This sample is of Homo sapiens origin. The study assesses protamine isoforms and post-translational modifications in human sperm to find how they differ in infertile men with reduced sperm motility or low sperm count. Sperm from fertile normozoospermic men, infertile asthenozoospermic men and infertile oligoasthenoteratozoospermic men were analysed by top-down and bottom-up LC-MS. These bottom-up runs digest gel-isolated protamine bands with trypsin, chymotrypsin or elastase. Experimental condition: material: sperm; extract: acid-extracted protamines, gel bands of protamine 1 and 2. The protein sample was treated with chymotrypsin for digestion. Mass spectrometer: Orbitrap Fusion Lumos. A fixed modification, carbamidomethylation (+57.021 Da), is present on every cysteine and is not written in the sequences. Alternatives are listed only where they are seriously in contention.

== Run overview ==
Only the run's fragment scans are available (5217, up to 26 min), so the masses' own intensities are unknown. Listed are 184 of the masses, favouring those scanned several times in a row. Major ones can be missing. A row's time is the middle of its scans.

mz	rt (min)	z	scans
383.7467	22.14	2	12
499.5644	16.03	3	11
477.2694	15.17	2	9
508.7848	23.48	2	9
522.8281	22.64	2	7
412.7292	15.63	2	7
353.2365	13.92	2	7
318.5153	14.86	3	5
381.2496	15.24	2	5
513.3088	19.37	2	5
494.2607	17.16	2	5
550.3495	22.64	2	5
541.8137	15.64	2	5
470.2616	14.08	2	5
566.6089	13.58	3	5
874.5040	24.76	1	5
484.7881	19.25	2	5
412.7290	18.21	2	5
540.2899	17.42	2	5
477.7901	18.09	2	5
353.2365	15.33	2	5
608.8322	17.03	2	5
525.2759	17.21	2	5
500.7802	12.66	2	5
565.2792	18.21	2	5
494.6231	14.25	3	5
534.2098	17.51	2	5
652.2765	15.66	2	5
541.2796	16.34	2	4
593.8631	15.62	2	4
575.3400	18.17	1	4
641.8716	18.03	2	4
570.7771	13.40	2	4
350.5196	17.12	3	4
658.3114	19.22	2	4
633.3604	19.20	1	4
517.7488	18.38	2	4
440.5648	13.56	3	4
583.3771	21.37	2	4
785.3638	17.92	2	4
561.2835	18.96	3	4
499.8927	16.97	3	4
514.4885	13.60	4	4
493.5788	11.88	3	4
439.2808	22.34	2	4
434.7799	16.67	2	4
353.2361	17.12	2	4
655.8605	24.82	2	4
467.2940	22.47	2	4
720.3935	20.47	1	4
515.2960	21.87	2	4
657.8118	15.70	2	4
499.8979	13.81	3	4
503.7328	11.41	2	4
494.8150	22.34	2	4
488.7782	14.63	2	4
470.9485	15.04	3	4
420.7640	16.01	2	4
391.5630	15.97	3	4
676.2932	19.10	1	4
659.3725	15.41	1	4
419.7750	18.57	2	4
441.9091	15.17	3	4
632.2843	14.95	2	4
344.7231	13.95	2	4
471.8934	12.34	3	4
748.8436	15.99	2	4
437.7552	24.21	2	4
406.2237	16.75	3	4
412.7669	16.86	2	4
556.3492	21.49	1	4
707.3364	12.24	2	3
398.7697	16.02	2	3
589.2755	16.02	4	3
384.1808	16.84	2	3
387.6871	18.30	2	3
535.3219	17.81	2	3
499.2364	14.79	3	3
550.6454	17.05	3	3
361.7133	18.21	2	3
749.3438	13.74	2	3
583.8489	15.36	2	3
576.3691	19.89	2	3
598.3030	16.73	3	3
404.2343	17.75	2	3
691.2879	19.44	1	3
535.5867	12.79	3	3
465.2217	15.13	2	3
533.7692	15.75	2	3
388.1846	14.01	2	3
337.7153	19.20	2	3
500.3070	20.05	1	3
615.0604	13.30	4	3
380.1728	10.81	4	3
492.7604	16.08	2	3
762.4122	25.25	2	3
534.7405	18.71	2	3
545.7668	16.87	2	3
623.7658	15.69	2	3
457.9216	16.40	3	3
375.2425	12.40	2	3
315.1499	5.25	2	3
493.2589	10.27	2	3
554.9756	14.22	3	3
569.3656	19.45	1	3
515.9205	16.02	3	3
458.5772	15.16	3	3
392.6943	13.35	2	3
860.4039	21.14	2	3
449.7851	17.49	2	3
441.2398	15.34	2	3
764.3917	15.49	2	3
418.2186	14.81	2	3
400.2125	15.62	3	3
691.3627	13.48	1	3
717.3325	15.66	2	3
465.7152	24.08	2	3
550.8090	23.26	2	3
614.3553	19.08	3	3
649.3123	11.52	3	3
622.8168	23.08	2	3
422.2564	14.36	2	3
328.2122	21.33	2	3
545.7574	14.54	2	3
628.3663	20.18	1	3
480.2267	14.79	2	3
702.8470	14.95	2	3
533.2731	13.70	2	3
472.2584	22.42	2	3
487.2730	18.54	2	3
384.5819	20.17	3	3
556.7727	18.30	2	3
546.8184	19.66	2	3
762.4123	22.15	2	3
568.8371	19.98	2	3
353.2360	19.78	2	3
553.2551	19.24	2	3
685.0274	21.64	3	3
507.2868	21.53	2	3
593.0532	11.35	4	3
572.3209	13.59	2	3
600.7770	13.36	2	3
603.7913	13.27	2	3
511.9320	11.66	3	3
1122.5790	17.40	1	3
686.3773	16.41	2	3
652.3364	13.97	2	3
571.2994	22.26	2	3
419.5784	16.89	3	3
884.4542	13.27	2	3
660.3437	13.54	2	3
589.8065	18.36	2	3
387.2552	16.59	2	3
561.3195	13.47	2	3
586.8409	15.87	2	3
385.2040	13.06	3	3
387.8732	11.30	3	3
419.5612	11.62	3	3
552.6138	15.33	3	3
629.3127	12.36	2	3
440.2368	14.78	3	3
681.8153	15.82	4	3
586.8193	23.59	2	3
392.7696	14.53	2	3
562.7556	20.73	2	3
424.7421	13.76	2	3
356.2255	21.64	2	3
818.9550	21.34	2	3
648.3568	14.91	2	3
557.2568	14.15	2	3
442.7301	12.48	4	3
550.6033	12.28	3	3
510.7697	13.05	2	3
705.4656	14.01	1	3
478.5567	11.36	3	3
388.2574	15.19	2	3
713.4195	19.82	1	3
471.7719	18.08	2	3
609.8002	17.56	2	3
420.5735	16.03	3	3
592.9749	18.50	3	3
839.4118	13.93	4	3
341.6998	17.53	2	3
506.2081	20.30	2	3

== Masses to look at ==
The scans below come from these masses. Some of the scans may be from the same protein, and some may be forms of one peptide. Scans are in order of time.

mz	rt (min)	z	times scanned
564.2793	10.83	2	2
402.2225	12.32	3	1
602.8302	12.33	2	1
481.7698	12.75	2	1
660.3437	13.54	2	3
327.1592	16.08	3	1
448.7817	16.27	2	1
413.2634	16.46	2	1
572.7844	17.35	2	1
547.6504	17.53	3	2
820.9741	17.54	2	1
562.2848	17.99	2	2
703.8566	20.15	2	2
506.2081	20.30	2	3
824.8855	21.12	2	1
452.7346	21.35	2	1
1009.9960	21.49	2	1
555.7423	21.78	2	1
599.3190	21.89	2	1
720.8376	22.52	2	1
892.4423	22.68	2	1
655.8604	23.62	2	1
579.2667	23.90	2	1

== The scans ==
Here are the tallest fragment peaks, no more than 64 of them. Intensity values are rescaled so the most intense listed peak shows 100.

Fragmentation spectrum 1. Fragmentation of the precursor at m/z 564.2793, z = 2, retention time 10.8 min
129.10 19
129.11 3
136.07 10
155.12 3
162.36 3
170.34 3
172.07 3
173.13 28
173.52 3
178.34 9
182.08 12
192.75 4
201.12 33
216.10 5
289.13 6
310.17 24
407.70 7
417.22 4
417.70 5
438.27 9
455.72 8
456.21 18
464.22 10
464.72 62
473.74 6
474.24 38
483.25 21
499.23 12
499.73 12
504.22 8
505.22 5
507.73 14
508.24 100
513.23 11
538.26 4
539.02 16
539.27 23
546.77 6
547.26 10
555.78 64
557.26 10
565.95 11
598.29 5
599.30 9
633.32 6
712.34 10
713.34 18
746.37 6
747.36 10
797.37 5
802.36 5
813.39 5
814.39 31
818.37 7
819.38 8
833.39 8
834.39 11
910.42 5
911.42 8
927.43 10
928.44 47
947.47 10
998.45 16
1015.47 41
Best candidate: LSNTNCKKY (99%)
Fragment assignments: b2 = 201.12 | a2 = 173.13 | y2 = 310.17 | y8(2+) = 507.73 | y1 = 182.08 | b5-NH3 = 513.23 | y7(2+) = 464.22 | y7 = 927.43 | imm. Y = 136.07 | y5 = 712.34 | y3 = 438.27 | int(TNCK) = 504.22 | b8(2+) = 473.74 | y7-NH3 = 910.42 | y6 = 813.39 | y4 = 598.29

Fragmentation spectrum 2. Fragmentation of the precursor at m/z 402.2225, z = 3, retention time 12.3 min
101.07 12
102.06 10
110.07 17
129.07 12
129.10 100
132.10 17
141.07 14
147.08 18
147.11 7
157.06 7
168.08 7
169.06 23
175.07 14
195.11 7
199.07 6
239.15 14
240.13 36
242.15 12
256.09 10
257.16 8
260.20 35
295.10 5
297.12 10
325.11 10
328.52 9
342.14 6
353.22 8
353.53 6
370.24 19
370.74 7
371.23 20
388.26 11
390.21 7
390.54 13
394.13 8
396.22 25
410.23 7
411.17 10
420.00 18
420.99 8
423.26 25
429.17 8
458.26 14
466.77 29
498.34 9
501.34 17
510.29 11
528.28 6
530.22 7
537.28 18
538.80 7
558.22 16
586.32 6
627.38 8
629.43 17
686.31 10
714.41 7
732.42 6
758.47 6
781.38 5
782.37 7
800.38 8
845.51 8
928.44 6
Best candidate: QGSSSEKIQKL (99%)
Fragment assignments: y2 = 260.20 | y8(2+) = 466.77 | y7(2+) = 423.26 | p-H2O(3+) = 396.22 | b2-NH3 = 169.06 | y3-NH3 = 371.23 | y3-H2O = 370.24 | b10(2+) = 537.28 | int(SS-CO) = 147.08 | y1 = 132.10 | y5 = 629.43 | y4 = 501.34 | b6-H2O = 558.22 | y8-NH3(2+) = 458.26 | int(SS) = 175.07 | int(IQ) = 242.15 | a1 = 101.07 | y9(2+) = 510.29 | y3 = 388.26 | b3-NH3 = 256.09 | imm. E = 102.06 | b7-H2O = 686.31 | int(KIQK) = 498.34 | y7 = 845.51 | int(QK) = 257.16 | b5-H2O = 429.17 | b8-NH3 = 800.38 | y6-H2O(2+) = 370.74 | y10(2+) = 538.80 | int(SS-H2O) = 157.06 | b2-H2O = 168.08 | y6 = 758.47 | b10-H2O(2+) = 528.28 | b9-NH3 = 928.44 | b4-H2O = 342.14

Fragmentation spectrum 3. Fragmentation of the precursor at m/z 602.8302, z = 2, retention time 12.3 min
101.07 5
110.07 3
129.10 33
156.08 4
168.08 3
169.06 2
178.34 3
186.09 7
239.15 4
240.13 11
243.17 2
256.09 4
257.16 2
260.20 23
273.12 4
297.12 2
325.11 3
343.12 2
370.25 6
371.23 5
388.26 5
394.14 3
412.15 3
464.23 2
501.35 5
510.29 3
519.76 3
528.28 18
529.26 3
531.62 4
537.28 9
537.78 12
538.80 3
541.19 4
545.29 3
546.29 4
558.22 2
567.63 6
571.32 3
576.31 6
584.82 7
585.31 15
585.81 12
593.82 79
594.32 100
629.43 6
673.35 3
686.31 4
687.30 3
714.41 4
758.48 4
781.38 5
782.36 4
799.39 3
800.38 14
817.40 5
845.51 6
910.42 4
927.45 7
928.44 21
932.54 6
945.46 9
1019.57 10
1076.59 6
The same neutral mass as scan 2, at another charge and at about the same time. Recurring here: that scan's y2, y3, y4, y5, y6, y7, y9(2+) and y10(2+).
Best candidate: QGSSSEKIQKL (99%)
Fragment assignments: p-NH3(2+) = 594.32 | p-H2O(2+) = 593.82 | y2 = 260.20 | b9-NH3 = 928.44 | b10-H2O(2+) = 528.28 | b8-NH3 = 800.38 | y9 = 1019.57 | b10(2+) = 537.28 | b9 = 945.46 | b2 = 186.09 | b9-H2O = 927.45 | y8 = 932.54 | y7 = 845.51 | y3-H2O = 370.25 | y5 = 629.43 | y10 = 1076.59 | y3 = 388.26 | b8 = 817.40 | y3-NH3 = 371.23 | a1 = 101.07 | y4 = 501.35 | y6 = 758.48 | b3-NH3 = 256.09 | b3 = 273.12 | b7-H2O = 686.31 | b2-H2O = 168.08 | y10(2+) = 538.80 | y9(2+) = 510.29 | b7-NH3 = 687.30 | b8-H2O = 799.39 | b6-H2O = 558.22 | int(QK) = 257.16 | b2-NH3 = 169.06 | y2-NH3 = 243.17 | b9-H2O(2+) = 464.23 | b4-NH3 = 343.12

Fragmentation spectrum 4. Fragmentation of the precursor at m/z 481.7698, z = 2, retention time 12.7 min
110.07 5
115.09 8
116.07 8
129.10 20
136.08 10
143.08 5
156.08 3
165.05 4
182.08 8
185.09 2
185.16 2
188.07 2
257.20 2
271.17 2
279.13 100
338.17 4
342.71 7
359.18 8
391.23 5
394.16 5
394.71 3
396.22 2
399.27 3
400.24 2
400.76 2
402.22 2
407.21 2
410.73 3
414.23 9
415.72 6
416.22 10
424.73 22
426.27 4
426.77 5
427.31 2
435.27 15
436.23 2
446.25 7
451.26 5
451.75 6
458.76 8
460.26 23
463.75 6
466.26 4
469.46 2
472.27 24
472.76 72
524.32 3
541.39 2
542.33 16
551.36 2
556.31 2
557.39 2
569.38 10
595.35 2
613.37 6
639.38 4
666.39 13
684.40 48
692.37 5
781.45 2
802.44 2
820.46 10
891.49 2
Best candidate: AAKKGLDPY (99%)
Fragment assignments: y2 = 279.13 | p-H2O(2+) = 472.76 | b7 = 684.40 | b7-H2O = 666.39 | b6 = 569.38 | y7 = 820.46 | imm. Y = 136.08 | int(KGLD) = 414.23 | a2 = 115.09 | y1 = 182.08 | y8(2+) = 446.25 | b7(2+) = 342.71 | y6 = 692.37 | b2 = 143.08 | y3 = 394.16 | b8(2+) = 391.23 | y6-NH3(2+) = 338.17 | b4 = 399.27 | y7(2+) = 410.73 | y7-H2O = 802.44 | y7-NH3(2+) = 402.22 | b3 = 271.17 | y8 = 891.49 | int(KK) = 257.20 | a6 = 541.39 | b8 = 781.45

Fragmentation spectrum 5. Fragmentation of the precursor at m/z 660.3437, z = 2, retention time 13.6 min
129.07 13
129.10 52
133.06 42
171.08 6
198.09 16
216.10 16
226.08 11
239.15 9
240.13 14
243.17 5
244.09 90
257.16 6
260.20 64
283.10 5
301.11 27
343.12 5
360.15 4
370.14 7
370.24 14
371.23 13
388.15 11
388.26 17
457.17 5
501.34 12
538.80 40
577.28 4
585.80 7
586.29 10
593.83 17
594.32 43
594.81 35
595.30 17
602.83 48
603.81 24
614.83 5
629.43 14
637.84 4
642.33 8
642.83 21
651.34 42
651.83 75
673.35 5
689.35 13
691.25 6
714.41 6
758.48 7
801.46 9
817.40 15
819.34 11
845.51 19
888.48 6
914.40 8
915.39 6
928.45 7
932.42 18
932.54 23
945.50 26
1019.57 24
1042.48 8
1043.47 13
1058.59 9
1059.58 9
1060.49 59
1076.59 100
Compared with scan 3, this peptide measures about 115.03 Da heavier. Recurring here: scan 3's y4, y5, y6, y7, y8, y9, y10 and y10(2+). Shifted by that mass: that scan's b2 to 301.11 (b3 here), b3 to 388.15 (b4 here), b9 to 1060.49 (b10 here).
Best candidate: DQGSSSEKIQKL (99%)
Fragment assignments: y10 = 1076.59 | b2 = 244.09 | p-NH3(2+) = 651.83 | y2 = 260.20 | b10 = 1060.49 | y11(2+) = 602.83 | y11-NH3(2+) = 594.32 | p-H2O(2+) = 651.34 | y10(2+) = 538.80 | b3 = 301.11 | y9 = 1019.57 | y8 = 932.54 | y7 = 845.51 | y11-H2O(2+) = 593.83 | y3 = 388.26 | a2 = 216.10 | y5 = 629.43 | y3-H2O = 370.24 | y3-NH3 = 371.23 | b10-NH3 = 1043.47 | y4 = 501.34 | b8 = 819.34 | b4 = 388.15 | b2-H2O = 226.08 | y10-H2O = 1058.59 | b10-H2O = 1042.48 | y6 = 758.48 | b4-H2O = 370.14 | b7 = 691.25 | int(QK) = 257.16 | b3-H2O = 283.10 | b5-H2O = 457.17 | y2-NH3 = 243.17 | a4 = 360.15

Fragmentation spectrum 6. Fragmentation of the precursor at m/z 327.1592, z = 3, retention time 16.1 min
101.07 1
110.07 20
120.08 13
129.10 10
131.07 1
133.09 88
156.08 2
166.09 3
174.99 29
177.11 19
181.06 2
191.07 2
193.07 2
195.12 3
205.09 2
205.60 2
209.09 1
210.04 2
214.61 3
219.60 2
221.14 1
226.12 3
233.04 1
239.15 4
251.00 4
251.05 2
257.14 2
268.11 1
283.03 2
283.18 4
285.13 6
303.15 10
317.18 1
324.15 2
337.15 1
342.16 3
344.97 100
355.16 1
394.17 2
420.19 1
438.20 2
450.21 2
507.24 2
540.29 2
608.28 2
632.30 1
Best candidate: QDKTGFHF (90%)
Fragment assignments: imm. H = 110.07 | imm. F = 120.08 | y2 = 303.15 | y2-H2O = 285.13 | y1 = 166.09 | y3 = 450.21 | y4 = 507.24 | y5 = 608.28 | b3-NH3 = 355.16 | a1 = 101.07

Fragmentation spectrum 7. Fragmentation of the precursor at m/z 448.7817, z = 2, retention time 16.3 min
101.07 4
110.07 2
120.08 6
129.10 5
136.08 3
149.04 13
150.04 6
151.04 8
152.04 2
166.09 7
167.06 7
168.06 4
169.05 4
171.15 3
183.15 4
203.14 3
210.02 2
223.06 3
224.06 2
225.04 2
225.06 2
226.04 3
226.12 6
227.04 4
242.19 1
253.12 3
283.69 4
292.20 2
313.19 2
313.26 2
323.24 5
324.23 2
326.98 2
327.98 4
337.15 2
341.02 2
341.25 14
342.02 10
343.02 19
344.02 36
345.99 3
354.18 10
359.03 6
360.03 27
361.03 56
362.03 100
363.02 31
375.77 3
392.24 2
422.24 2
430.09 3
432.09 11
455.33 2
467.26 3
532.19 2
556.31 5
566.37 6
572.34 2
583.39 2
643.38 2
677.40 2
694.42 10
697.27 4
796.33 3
Best candidate: KLVPQQLA (55%)
Fragment assignments: b3 = 341.25 | b6 = 694.42 | b5 = 566.37 | y5 = 556.31 | b3-H2O = 323.24 | imm. Q = 101.07 | b5(2+) = 283.69 | y2 = 203.14 | a3 = 313.26 | b6-NH3 = 677.40 | b3-NH3 = 324.23 | y3-H2O = 313.19 | b2 = 242.19

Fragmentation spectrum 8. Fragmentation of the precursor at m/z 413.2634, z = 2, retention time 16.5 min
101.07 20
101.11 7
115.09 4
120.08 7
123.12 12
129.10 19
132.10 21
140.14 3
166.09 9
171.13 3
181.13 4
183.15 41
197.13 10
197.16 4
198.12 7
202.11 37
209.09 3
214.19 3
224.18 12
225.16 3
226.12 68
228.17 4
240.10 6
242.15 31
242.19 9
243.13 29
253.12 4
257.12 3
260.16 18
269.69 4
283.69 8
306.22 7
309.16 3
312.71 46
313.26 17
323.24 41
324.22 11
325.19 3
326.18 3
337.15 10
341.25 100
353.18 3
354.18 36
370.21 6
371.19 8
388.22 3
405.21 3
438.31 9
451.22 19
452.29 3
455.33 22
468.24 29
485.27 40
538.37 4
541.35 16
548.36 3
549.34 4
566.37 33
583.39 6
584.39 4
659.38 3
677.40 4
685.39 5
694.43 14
Best candidate: KLVPQQL (98%)
Fragment assignments: b3 = 341.25 | int(PQ) = 226.12 | b3-H2O = 323.24 | y4 = 485.27 | int(PQQ) = 354.18 | b5 = 566.37 | y2-H2O = 242.15 | y4-NH3 = 468.24 | y2-NH3 = 243.13 | y1 = 132.10 | imm. Q = 101.07 | y2 = 260.16 | a3 = 313.26 | b6 = 694.43 | b2-H2O = 224.18 | b3-NH3 = 324.22 | int(VP) = 197.13 | b2 = 242.19 | b4 = 438.31 | b5(2+) = 283.69 | y3-NH3 = 371.19 | int(PQ-CO) = 198.12 | a1 = 101.11 | y3-H2O = 370.21 | b5-NH3 = 549.34 | a5 = 538.37 | b6-NH3 = 677.40 | b5-H2O = 548.36 | a2 = 214.19 | int(VPQ) = 325.19 | int(QQ) = 257.12 | y3 = 388.22 | b2-NH3 = 225.16

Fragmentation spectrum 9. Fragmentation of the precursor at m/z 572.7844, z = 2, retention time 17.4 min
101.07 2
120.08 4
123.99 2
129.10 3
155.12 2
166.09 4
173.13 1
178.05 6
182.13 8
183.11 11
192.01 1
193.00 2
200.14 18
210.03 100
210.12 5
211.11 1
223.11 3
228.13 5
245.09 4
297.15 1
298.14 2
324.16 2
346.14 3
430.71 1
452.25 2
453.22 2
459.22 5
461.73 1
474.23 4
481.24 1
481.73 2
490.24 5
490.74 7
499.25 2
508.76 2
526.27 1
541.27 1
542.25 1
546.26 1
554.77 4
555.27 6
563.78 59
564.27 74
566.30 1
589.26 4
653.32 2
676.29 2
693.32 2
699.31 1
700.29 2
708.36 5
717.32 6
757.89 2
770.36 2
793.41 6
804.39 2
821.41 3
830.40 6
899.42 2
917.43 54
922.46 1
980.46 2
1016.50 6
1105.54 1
Best candidate: QVSLQDKTGF, carrying a sodium ion in place of a proton (+21.982 Da) at an undetermined site (90%)
Fragment assignments: p-NH3(2+) = 564.27 | p-H2O(2+) = 563.78 | y8 = 917.43 | a2 = 200.14 | y6 = 717.32 | y9 = 1016.50 | y7 = 830.40 | b9(2+) = 490.24 | y8(2+) = 459.22 | b2 = 228.13 | b2-H2O = 210.12 | imm. F = 120.08 | y1 = 166.09 | y5 = 589.26 | b7 = 821.41 | y2 = 223.11 | y4 = 452.25 | b7-NH3 = 804.39 | a1 = 101.07 | b6-NH3 = 676.29 | y9(2+) = 508.76 | y8-H2O = 899.42 | b6 = 693.32 | b9-NH3(2+) = 481.73 | y3 = 324.16 | y6-NH3 = 700.29 | b8-NH3(2+) = 453.22 | b3-NH3 = 298.14 | b3-H2O = 297.15 | y6-H2O = 699.31 | b9-H2O(2+) = 481.24 | b2-NH3 = 211.11 | b8(2+) = 461.73 | b8 = 922.46

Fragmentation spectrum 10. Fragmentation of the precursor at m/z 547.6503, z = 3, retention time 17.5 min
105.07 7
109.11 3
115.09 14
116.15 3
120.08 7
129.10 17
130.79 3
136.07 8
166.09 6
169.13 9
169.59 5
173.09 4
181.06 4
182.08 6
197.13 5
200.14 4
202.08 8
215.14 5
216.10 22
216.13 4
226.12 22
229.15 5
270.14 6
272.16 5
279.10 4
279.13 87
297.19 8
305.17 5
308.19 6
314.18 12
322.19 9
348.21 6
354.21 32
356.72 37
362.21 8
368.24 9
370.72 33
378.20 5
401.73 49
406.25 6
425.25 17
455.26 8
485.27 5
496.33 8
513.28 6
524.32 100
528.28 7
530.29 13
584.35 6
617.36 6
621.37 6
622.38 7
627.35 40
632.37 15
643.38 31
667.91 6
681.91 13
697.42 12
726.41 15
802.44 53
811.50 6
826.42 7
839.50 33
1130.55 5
Best candidate: SQSKVLPVPQKAVPY (99%)
Fragment assignments: int(PQKAV) = 524.32 | y2 = 279.13 | y7 = 802.44 | y7(2+) = 401.73 | b7(2+) = 370.72 | b8 = 839.50 | int(PQK) = 354.21 | b6 = 643.38 | b2 = 216.10 | int(PQ) = 226.12 | int(PQKA) = 425.25 | b12(2+) = 632.37 | b13(2+) = 681.91 | b5 = 530.29 | b6(2+) = 322.19 | int(PV-CO) = 169.13 | imm. Y = 136.07 | b7-NH3(2+) = 362.21 | a8 = 811.50 | int(PVPQKA) = 621.37 | y1 = 182.08 | int(PV) = 197.13 | int(SK) = 216.13 | int(KA) = 200.14

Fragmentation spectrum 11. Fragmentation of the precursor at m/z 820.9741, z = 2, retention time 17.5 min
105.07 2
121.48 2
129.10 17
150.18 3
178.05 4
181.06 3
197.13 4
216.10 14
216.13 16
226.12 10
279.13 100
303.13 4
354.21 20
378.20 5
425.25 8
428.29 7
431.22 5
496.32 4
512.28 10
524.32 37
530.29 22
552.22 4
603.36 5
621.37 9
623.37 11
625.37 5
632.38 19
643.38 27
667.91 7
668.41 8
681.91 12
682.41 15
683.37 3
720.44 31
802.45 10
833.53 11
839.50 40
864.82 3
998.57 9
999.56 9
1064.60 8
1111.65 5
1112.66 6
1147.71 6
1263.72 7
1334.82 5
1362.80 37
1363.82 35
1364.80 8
The same neutral mass as scan 10, in a different charge state and at about the same time. Recurring here: that scan's b2, b5, b6, b8, b12(2+), b13(2+), y2 and y7.
Best candidate: SQSKVLPVPQKAVPY (99%)
Fragment assignments: y2 = 279.13 | b8 = 839.50 | int(PQKAV) = 524.32 | b13 = 1362.80 | b6 = 643.38 | b5 = 530.29 | int(PQK) = 354.21 | b12(2+) = 632.38 | int(SK) = 216.13 | b13(2+) 13C = 682.41 | b2 = 216.10 | b13(2+) = 681.91 | b12-H2O(2+) = 623.37 | b5-H2O = 512.28 | int(PQ) = 226.12 | y7 = 802.45 | y9 13C = 999.56 | y9 = 998.57 | int(PVPQKA) = 621.37 | b10 = 1064.60 | int(PQKA) = 425.25 | int(SKVL) = 428.29 | b12 = 1263.72 | y10 13C = 1112.66 | y10 = 1111.65 | b6-H2O = 625.37 | y3 = 378.20 | b4 = 431.22 | int(PV) = 197.13 | b3 = 303.13

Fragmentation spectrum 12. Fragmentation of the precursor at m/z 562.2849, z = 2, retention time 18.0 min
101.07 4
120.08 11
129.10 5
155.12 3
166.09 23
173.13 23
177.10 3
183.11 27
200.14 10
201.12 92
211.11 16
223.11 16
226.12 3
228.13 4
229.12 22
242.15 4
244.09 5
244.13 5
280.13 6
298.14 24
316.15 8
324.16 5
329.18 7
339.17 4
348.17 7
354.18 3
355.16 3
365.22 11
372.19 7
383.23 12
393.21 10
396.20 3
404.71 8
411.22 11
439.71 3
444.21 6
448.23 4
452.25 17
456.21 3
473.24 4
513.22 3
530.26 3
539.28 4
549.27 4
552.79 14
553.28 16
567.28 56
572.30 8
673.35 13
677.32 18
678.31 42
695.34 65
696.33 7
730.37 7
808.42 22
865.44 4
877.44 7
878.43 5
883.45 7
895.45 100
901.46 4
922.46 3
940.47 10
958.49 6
Compared with scan 9, this peptide measures about 21.00 Da lighter. Shared peaks include that scan's y1, y2, y3 and y4. Moved by the same mass: that scan's b8 to 901.46.
Best candidate: Q(deam)VSLQDKTGF (99%)
Fragment assignments: y8 = 895.45 | a2 = 201.12 | y6 = 695.34 | y5 = 567.28 | y6-NH3 = 678.31 | b3-H2O = 298.14 | y1 = 166.09 | y7 = 808.42 | b2 = 229.12 | y6-H2O = 677.32 | y4 = 452.25 | y2 = 223.11 | p-H2O(2+) = 553.28 | b2-H2O = 211.11 | b4-H2O = 411.22 | imm. F = 120.08 | b9-H2O = 940.47 | b3 = 316.15 | y7(2+) = 404.71 | b8-H2O = 883.45 | y6(2+) = 348.17 | y8-H2O = 877.44 | int(QDK) = 372.19 | int(SLQ) = 329.18 | int(SLQD) = 444.21 | b9 = 958.49 | int(DK) = 244.13 | y3 = 324.16 | int(QD) = 244.09 | y8-NH3 = 878.43 | y6-H2O(2+) = 339.17 | int(LQ) = 242.15 | y8(2+) = 448.23 | b8 = 901.46 | imm. Q = 101.07 | int(QDKT) = 473.24 | b5-H2O = 539.28 | y5-H2O = 549.27 | y7-NH3(2+) = 396.20 | y8-NH3(2+) = 439.71

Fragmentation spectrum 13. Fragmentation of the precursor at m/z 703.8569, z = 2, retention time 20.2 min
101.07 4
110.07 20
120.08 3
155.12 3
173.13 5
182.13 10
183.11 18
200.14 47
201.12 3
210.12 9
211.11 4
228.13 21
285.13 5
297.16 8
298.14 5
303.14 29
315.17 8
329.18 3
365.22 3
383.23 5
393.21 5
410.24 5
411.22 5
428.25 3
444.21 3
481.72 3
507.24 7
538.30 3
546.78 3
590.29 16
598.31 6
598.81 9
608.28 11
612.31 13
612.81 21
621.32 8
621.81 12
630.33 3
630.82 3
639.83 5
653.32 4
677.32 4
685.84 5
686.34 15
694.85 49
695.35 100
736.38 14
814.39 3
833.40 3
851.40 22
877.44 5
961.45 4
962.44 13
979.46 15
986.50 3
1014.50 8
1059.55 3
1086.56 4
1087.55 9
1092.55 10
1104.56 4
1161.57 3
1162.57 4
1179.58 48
Compared with scan 6, the neutral mass is about 427.24 Da heavier. Shared peaks include scan 6's y2, y4 and y5.
Best candidate: QVSLQDKTGFHF (99%)
Fragment assignments: p-NH3(2+) = 695.35 | p-H2O(2+) = 694.85 | y10 = 1179.58 | a2 = 200.14 | y2 = 303.14 | y7 = 851.40 | b2 = 228.13 | b11-NH3(2+) = 612.81 | imm. H = 110.07 | int(SL-H2O) = 183.11 | y10(2+) = 590.29 | y8 = 979.46 | y6 = 736.38 | b11-H2O(2+) = 612.31 | y8-NH3 = 962.44 | b11(2+) 13C = 621.81 | y5 = 608.28 | y9 = 1092.55 | b10-NH3 = 1087.55 | b2-H2O = 210.12 | b3-H2O = 297.16 | b11(2+) = 621.32 | b3 = 315.17 | y4 = 507.24 | b4-NH3 = 411.22 | b4-H2O = 410.24 | y2-H2O = 285.13 | y11(2+) = 639.83 | int(SL-CO) = 173.13 | a1 = 101.07 | b10 = 1104.56 | y8-H2O = 961.45 | b2-NH3 = 211.11 | y10-H2O 13C = 1162.57 | b6-H2O = 653.32 | b10-H2O = 1086.56 | y11-H2O(2+) = 630.82 | y9(2+) = 546.78 | y10-H2O = 1161.57 | y8-NH3(2+) = 481.72 | int(SLQD) = 444.21 | imm. F = 120.08 | b5-H2O = 538.30 | y7-H2O = 833.40 | int(SLQ) = 329.18 | int(SL) = 201.12 | b4 = 428.25

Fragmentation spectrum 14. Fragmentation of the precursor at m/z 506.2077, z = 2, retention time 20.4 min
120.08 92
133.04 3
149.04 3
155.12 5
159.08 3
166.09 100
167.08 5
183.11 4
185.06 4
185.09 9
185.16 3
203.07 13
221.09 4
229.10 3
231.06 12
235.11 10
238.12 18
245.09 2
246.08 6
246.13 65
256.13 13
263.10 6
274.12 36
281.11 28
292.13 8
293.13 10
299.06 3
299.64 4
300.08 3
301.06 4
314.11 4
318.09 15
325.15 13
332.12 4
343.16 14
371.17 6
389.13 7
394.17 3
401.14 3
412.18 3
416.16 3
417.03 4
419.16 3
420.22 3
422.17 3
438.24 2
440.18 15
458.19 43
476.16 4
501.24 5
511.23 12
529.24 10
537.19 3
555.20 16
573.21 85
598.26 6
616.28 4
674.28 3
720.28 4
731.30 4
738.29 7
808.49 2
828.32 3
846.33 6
Best candidate: CLPSASDDF (99%)
Fragment assignments: y1 = 166.09 | imm. F = 120.08 | int(PSASDD) = 573.21 | a2 = 246.13 | int(PSASD) = 458.19 | b2 = 274.12 | y2 = 281.11 | int(PSA-H2O) = 238.12 | int(SDD) = 318.09 | int(PSAS) = 343.16 | int(PSA) = 256.13 | int(SD) = 203.07 | b5-H2O = 511.23 | int(DD) = 231.06 | b5 = 529.24 | int(PS) = 185.09 | int(ASDD) = 389.13 | y7 = 738.29 | b3 = 371.17 | y2-H2O = 263.10 | b8 = 846.33 | b6-H2O = 598.26 | int(PS-H2O) = 167.08 | a5 = 501.24 | y7-H2O = 720.28 | int(SD-H2O) = 185.06 | b6 = 616.28 | b7 = 731.30 | b8-H2O = 828.32 | int(SA) = 159.08 | int(SDD-H2O) = 300.08 | a1 = 133.04

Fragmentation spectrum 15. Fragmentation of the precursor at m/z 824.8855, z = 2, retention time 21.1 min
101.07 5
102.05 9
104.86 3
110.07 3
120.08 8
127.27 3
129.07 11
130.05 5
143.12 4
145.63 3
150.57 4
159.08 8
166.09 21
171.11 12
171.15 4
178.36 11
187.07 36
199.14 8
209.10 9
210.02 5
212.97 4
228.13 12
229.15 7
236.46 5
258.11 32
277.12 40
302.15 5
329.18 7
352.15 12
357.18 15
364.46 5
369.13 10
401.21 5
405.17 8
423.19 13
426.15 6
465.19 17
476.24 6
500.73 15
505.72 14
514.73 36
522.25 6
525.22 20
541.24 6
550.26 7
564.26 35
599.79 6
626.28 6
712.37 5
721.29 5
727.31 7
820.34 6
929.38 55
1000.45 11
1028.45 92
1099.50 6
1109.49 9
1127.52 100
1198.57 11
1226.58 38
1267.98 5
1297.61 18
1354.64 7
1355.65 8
Best candidate: AHCGVTTSDVVVAGEF (99%)
Fragment assignments: b11 = 1127.52 | b10 = 1028.45 | b9 = 929.38 | y2-H2O = 277.12 | b12 = 1226.58 | b10(2+) = 514.73 | int(GE) = 187.07 | b11(2+) = 564.26 | int(AGE) = 258.11 | y1 = 166.09 | b5 = 525.22 | b13 = 1297.61 | b9(2+) = 465.19 | int(VAGE) = 357.18 | b10-H2O(2+) = 505.72 | y4 = 423.19 | int(VA) = 171.11 | int(VAG) = 228.13 | y3 = 352.15 | a10 = 1000.45 | int(AG) = 129.07 | b3 = 369.13 | b11-H2O = 1109.49 | imm. E = 102.05 | b2 = 209.10 | int(GE-CO) = 159.08 | imm. F = 120.08 | int(VV) = 199.14 | y4-H2O = 405.17 | b14 13C = 1355.65 | b14 = 1354.64 | b7 = 727.31 | b6 = 626.28 | b4 = 426.15 | y5 = 522.25 | int(AG-CO) = 101.07 | int(VA-CO) = 143.12 | int(VV-CO) = 171.15 | imm. H = 110.07

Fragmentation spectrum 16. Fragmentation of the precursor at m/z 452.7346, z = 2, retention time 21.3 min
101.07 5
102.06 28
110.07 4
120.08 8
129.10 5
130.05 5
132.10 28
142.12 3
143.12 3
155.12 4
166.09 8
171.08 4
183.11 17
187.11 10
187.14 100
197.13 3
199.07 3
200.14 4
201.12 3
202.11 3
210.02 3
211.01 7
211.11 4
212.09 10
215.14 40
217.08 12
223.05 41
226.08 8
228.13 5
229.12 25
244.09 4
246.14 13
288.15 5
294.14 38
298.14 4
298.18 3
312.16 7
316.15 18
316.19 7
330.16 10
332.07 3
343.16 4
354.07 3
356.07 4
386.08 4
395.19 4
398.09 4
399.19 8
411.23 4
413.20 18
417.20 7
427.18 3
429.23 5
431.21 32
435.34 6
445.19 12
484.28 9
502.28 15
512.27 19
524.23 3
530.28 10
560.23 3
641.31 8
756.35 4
Best candidate: TLTDVENL (99%)
Fragment assignments: a2 = 187.14 | b2 = 215.14 | b4 = 431.21 | y1 = 132.10 | imm. E = 102.06 | y2-NH3 = 229.12 | b5-H2O = 512.27 | b4-H2O = 413.20 | int(TDV) = 316.15 | a5 = 502.28 | y2 = 246.14 | int(TD) = 217.08 | int(TDVE) = 445.19 | b5 = 530.28 | int(LTD) = 330.16 | int(EN-H2O) = 226.08 | b6-H2O = 641.31 | b3 = 316.19 | int(LTD-H2O) = 312.16 | y2-H2O = 228.13 | int(EN) = 244.09 | int(TDV-H2O) = 298.14 | b7-NH3 = 756.35 | int(VEN) = 343.16 | b2-H2O = 197.13 | b3-H2O = 298.18 | int(TD-H2O) = 199.07

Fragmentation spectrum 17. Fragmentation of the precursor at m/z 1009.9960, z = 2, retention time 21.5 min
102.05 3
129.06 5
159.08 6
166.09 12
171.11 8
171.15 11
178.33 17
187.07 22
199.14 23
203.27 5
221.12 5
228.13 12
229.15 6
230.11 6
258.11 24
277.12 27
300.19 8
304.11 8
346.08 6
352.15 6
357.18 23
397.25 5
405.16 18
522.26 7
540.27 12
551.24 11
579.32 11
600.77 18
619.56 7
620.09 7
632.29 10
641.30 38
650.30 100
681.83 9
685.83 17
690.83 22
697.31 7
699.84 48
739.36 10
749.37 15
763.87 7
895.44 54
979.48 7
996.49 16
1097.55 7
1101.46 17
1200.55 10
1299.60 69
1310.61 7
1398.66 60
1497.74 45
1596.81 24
Compared with scan 15, the neutral mass is about 370.22 Da heavier. The peaks in common include scan 15's y1, y3 and y5. Shifted by that mass: scan 15's b2 to 579.32 (b6 here), b3 to 739.36 (b7 here), b5 to 895.44 (b9 here), b6 to 996.49 (b10 here), b7 to 1097.55 (b11 here).
Best candidate: VVTAAHCGVTTSDVVVAGEF (99%)
Fragment assignments: b13(2+) = 650.30 | b13 = 1299.60 | b14 = 1398.66 | b9 = 895.44 | b14(2+) = 699.84 | b15 = 1497.74 | b13-H2O(2+) = 641.30 | y2-H2O = 277.12 | b16 = 1596.81 | int(AGE) = 258.11 | b2 = 199.14 | int(VAGE) = 357.18 | b14-H2O(2+) = 690.83 | int(GE) = 187.07 | int(TTSD) = 405.16 | b10 = 996.49 | b15(2+) = 749.37 | y1 = 166.09 | int(VAG) = 228.13 | b11-H2O(2+) = 540.27 | a2 = 171.15 | b6 = 579.32 | b7 = 739.36 | int(VA) = 171.11 | b3 = 300.19 | int(TSD) = 304.11 | b11 = 1097.55 | y5 = 522.26 | int(GE-CO) = 159.08 | y3 = 352.15 | int(AG) = 129.06 | imm. E = 102.05

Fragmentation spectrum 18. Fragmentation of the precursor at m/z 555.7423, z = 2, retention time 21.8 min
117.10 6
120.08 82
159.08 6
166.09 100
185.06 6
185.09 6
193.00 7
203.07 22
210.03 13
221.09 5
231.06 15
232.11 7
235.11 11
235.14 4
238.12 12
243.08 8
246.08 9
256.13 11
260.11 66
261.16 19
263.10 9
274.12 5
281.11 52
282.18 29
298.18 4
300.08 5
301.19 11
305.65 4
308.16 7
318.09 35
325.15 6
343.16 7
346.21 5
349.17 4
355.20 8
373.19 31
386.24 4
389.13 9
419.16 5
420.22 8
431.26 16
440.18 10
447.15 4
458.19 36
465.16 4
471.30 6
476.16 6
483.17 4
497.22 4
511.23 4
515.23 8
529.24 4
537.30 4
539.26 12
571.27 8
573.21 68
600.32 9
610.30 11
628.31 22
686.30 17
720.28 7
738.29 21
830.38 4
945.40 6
Relative to scan 14, this peptide measures about 99.07 Da heavier. Recurring here: that scan's y1, y2 and y7. Shifted by that mass: that scan's b2 to 373.19 (b3 here), b5 to 628.31 (b6 here), b8 to 945.40 (b9 here).
Best candidate: VCLPSASDDF (99%)
Fragment assignments: y1 = 166.09 | imm. F = 120.08 | int(PSASDD) = 573.21 | b2 = 260.11 | y2 = 281.11 | int(PSASD) = 458.19 | int(SDD) = 318.09 | b3 = 373.19 | int(SD) = 203.07 | b6 = 628.31 | y7 = 738.29 | int(DD) = 231.06 | b5-H2O = 539.26 | int(PSA-H2O) = 238.12 | int(PSA) = 256.13 | b6-H2O = 610.30 | a6 = 600.32 | int(ASDD) = 389.13 | y2-H2O = 263.10 | y7-H2O = 720.28 | a2 = 232.11 | int(PSAS) = 343.16 | b9 = 945.40 | int(PS) = 185.09 | int(SD-H2O) = 185.06 | int(SA) = 159.08 | int(CL) = 274.12 | int(SDD-H2O) = 300.08 | y4 = 483.17 | y4-H2O = 465.16 | int(LPS) = 298.18

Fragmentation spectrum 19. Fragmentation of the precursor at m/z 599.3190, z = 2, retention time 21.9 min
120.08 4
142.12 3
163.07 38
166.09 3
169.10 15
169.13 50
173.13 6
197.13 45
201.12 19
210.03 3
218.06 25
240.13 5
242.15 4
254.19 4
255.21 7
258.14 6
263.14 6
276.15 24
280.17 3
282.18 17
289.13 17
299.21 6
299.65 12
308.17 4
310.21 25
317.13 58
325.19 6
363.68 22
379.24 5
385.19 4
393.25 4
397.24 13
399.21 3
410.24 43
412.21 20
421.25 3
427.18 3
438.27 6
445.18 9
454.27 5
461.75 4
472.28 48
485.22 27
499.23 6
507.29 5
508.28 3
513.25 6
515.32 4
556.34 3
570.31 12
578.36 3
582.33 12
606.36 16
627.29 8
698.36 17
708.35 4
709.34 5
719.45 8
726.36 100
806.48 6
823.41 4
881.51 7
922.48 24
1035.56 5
Best candidate: CGVPAIQPVLSG (99%)
Fragment assignments: b7 = 726.36 | b3 = 317.13 | int(VP-CO) = 169.13 | y5 = 472.28 | int(VP) = 197.13 | int(PAIQ) = 410.24 | y2 = 163.07 | b5 = 485.22 | b2 = 218.06 | int(PVL) = 310.21 | y3 = 276.15 | b9 = 922.48 | int(LS) = 201.12 | int(PAI) = 282.18 | a7 = 698.36 | a3 = 289.13 | int(PAIQPV) = 606.36 | int(PA) = 169.10 | int(PVLS) = 397.24 | y6-H2O = 582.33 | y9 = 881.51 | int(LS-CO) = 173.13 | int(IQPV) = 438.27 | int(QPV) = 325.19 | y3-H2O = 258.14 | int(PAIQP) = 507.29 | b10 = 1035.56 | y5-H2O = 454.27 | b7-NH3 = 709.34 | int(IQ) = 242.15 | b8 = 823.41 | b7-H2O = 708.35

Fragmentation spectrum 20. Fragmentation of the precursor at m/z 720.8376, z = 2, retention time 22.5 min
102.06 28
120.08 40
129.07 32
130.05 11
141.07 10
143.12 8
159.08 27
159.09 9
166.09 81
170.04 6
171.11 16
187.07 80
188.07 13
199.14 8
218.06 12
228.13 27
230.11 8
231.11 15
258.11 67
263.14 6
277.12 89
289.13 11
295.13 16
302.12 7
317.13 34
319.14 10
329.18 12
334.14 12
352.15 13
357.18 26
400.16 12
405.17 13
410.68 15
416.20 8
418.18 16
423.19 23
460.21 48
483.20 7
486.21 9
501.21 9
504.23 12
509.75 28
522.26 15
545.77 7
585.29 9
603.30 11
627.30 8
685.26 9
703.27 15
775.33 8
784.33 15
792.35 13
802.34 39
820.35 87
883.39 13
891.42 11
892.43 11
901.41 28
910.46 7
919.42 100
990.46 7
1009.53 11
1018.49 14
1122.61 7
Against scan 15, the neutral mass is about 208.10 Da lighter. Recurring here: that scan's y1, y3, y4 and y5. Shifted by that mass: scan 15's b4 to 218.06 (b2 here), b5 to 317.13 (b3 here), b6 to 418.18 (b4 here), b10 to 820.35 (b8 here), b11 to 919.42 (b9 here).
Best candidate: CGVTTSDVVVAGEF (99%)
Fragment assignments: b9 = 919.42 | y2-H2O = 277.12 | b8 = 820.35 | y1 = 166.09 | int(GE) = 187.07 | int(AGE) = 258.11 | imm. F = 120.08 | b8-H2O = 802.34 | b3 = 317.13 | int(AG) = 129.07 | imm. E = 102.06 | b9-H2O = 901.41 | int(VAG) = 228.13 | int(GE-CO) = 159.08 | int(VAGE) = 357.18 | y4 = 423.19 | int(VA) = 171.11 | y2 = 295.13 | b4 = 418.18 | b7-H2O = 703.27 | y5 = 522.26 | b10 = 1018.49 | a8 = 792.35 | y3 = 352.15 | b4-H2O = 400.16 | y3-H2O = 334.14 | b2 = 218.06 | a3 = 289.13 | b5-H2O = 501.21 | int(VA-CO) = 143.12 | int(VV) = 199.14

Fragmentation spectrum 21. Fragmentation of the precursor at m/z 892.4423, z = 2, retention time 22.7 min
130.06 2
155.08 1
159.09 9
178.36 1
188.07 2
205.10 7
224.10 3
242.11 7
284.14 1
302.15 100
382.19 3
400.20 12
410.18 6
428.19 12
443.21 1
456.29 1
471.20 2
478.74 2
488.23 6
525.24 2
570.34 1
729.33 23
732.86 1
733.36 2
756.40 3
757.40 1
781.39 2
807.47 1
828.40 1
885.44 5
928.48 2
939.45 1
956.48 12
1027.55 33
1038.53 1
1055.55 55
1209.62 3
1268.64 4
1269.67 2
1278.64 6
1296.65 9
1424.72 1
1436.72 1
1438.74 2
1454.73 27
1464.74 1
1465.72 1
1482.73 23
Best candidate: SRIVNGEEAVPGSWPW (99%)
Fragment assignments: y2 = 302.15 | b10 = 1055.55 | a10 = 1027.55 | a14 = 1454.73 | y6 = 729.33 | b14 = 1482.73 | int(PGSW) = 428.19 | b9 = 956.48 | b13 = 1296.65 | imm. W = 159.09 | y1 = 205.10 | int(PGS) = 242.11 | b13-H2O = 1278.64 | y3 = 488.23 | b8 = 885.44 | int(PGS-H2O) = 224.10 | b7 = 756.40 | b12 = 1209.62 | a9 = 928.48 | int(PGSWP) = 525.24 | b14-NH3(2+) = 733.36 | b15-H2O(2+) = 781.39 | b9(2+) = 478.74 | int(PG) = 155.08 | b14-NH3 = 1465.72 | b9-NH3 = 939.45 | y2-H2O = 284.14 | b14-H2O = 1464.74 | b5 = 570.34 | b10-NH3 = 1038.53 | b14-H2O(2+) = 732.86 | y7 = 828.40 | b4 = 456.29

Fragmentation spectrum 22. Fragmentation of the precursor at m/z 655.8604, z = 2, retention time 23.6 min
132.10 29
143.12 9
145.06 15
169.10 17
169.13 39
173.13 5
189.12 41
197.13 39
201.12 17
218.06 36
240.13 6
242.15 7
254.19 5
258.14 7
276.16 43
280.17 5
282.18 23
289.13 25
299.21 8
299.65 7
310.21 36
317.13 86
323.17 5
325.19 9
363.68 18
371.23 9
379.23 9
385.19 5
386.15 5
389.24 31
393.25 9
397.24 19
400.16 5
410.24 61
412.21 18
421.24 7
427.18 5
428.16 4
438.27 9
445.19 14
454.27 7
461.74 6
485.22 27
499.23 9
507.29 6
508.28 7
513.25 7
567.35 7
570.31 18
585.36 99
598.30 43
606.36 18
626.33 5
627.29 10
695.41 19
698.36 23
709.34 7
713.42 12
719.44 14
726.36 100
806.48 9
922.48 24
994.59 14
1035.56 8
Against scan 19, this peptide measures about 113.08 Da heavier. The peaks in common include that scan's b2, b3, b5, b7, b9 and b10. Moved by the same mass: scan 19's y2 to 276.16 (y3 here), y3 to 389.24 (y4 here), y5 to 585.36 (y6 here), y9 to 994.59 (y10 here).
Best candidate: CGVPAIQPVLSGL (99%)
Fragment assignments: b7 = 726.36 | y6 = 585.36 | b3 = 317.13 | int(PAIQ) = 410.24 | y3 = 276.16 | b6 = 598.30 | y2 = 189.12 | int(VP) = 197.13 | int(VP-CO) = 169.13 | b2 = 218.06 | int(PVL) = 310.21 | y4 = 389.24 | y1 = 132.10 | b5 = 485.22 | a3 = 289.13 | b9 = 922.48 | int(PAI) = 282.18 | a7 = 698.36 | y7-H2O = 695.41 | int(PVLS) = 397.24 | a6 = 570.31 | int(PAIQPV) = 606.36 | int(LS) = 201.12 | int(PA) = 169.10 | int(SG) = 145.06 | y10 = 994.59 | y7 = 713.42 | int(IQPV) = 438.27 | int(QPV) = 325.19 | y4-H2O = 371.23 | b10 = 1035.56 | y3-H2O = 258.14 | b7-NH3 = 709.34 | int(PVLSG) = 454.27 | y6-H2O = 567.35 | int(IQ) = 242.15 | int(PAIQP) = 507.29 | int(LS-CO) = 173.13

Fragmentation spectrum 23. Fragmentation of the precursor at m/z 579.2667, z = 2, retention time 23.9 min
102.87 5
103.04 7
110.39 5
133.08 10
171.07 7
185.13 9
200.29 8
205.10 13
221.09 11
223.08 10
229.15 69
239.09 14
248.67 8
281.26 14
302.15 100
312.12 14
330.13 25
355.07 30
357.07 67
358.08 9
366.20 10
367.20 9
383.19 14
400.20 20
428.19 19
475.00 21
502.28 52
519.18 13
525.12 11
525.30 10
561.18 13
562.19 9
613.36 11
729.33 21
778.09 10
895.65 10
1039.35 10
Against scan 21, the neutral mass is about 626.35 Da lighter. Shared peaks include that scan's y1, y2 and y6. Moved by the same mass: scan 21's b9 to 330.13 (b3 here).
Best candidate: EEAVPGSWPW (85%)
Fragment assignments: y2 = 302.15 | b3 = 330.13 | y6 = 729.33 | int(PGSW) = 428.19 | b3-H2O = 312.12 | y1 = 205.10

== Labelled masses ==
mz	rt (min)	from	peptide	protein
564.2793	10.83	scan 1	LSNTNCKKY	Chymotrypsinogen A (P00766) of Bos taurus, a contaminant
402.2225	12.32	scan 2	QGSSSEKIQKL	Chymotrypsinogen A (P00766) of Bos taurus, a contaminant
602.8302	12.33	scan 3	QGSSSEKIQKL	Chymotrypsinogen A (P00766) of Bos taurus, a contaminant
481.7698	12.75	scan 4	AAKKGLDPY	COX5B
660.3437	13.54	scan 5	DQGSSSEKIQKL	Chymotrypsinogen A (P00766) of Bos taurus, a contaminant
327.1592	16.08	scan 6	QDKTGFHF	Chymotrypsinogen A (P00766) of Bos taurus (or a close relative), a contaminant
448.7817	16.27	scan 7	KLVPQQLA (uncertain)	COX5B, if the peptide is right
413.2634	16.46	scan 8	KLVPQQL	COX5B
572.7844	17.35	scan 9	QVSLQDKTGF and a sodium ion in place of a proton (+21.982 Da), position not fixed by the fragments	Chymotrypsinogen A (P00766) of Bos taurus (or a close relative), a contaminant
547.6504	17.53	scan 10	SQSKVLPVPQKAVPY	CSN2 of Bos taurus, a contaminant
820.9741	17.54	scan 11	SQSKVLPVPQKAVPY	CSN2 of Bos taurus, a contaminant
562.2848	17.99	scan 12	Q(deam)VSLQDKTGF	Chymotrypsinogen A (P00766) of Bos taurus (or a close relative), a contaminant
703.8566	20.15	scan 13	QVSLQDKTGFHF	Chymotrypsinogen A (P00766) of Bos taurus (or a close relative), a contaminant
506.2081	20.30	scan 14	CLPSASDDF	Chymotrypsinogen A (P00766) of Bos taurus, a contaminant
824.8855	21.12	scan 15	AHCGVTTSDVVVAGEF	Chymotrypsinogen A (P00766) of Bos taurus, a contaminant
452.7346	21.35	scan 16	TLTDVENL	CSN2 of Bos taurus, a contaminant
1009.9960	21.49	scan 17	VVTAAHCGVTTSDVVVAGEF	Chymotrypsinogen A (P00766) of Bos taurus, a contaminant
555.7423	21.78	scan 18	VCLPSASDDF	Chymotrypsinogen A (P00766) of Bos taurus, a contaminant
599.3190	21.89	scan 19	CGVPAIQPVLSG	Chymotrypsinogen A (P00766) of Bos taurus, a contaminant
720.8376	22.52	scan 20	CGVTTSDVVVAGEF	Chymotrypsinogen A (P00766) of Bos taurus, a contaminant
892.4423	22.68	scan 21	SRIVNGEEAVPGSWPW	Chymotrypsinogen A (P00766) of Bos taurus, a contaminant
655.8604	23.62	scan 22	CGVPAIQPVLSGL	Chymotrypsinogen A (P00766) of Bos taurus, a contaminant
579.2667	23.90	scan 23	EEAVPGSWPW	Chymotrypsinogen A (P00766) of Bos taurus, a contaminant

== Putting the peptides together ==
- Scans 1, 2, 3, 5, 6, 9, 12, 13, 14, 15, 17, 18, 19, 20, 21, 22 and 23: 15 peptides of Chymotrypsinogen A (P00766, Bos taurus), a common contaminant. These scans cover residues 1-41, 52-83, 121-130 and 163-171 of its 245 residues. 3 of the peptides could also come from a close relative.
- Scans 4 and 8: 2 peptides of Cytochrome c oxidase subunit 5B, mitochondrial (COX5B, P10606). These scans cover residues 54-62 and 121-127 of its 129 residues. Scan 7 may belong here too.
- Scans 10, 11 and 16: 2 peptides of Beta-casein (CSN2, P02666, Bos taurus), a common contaminant. These scans cover residues 141-148 and 181-195 of its 224 residues.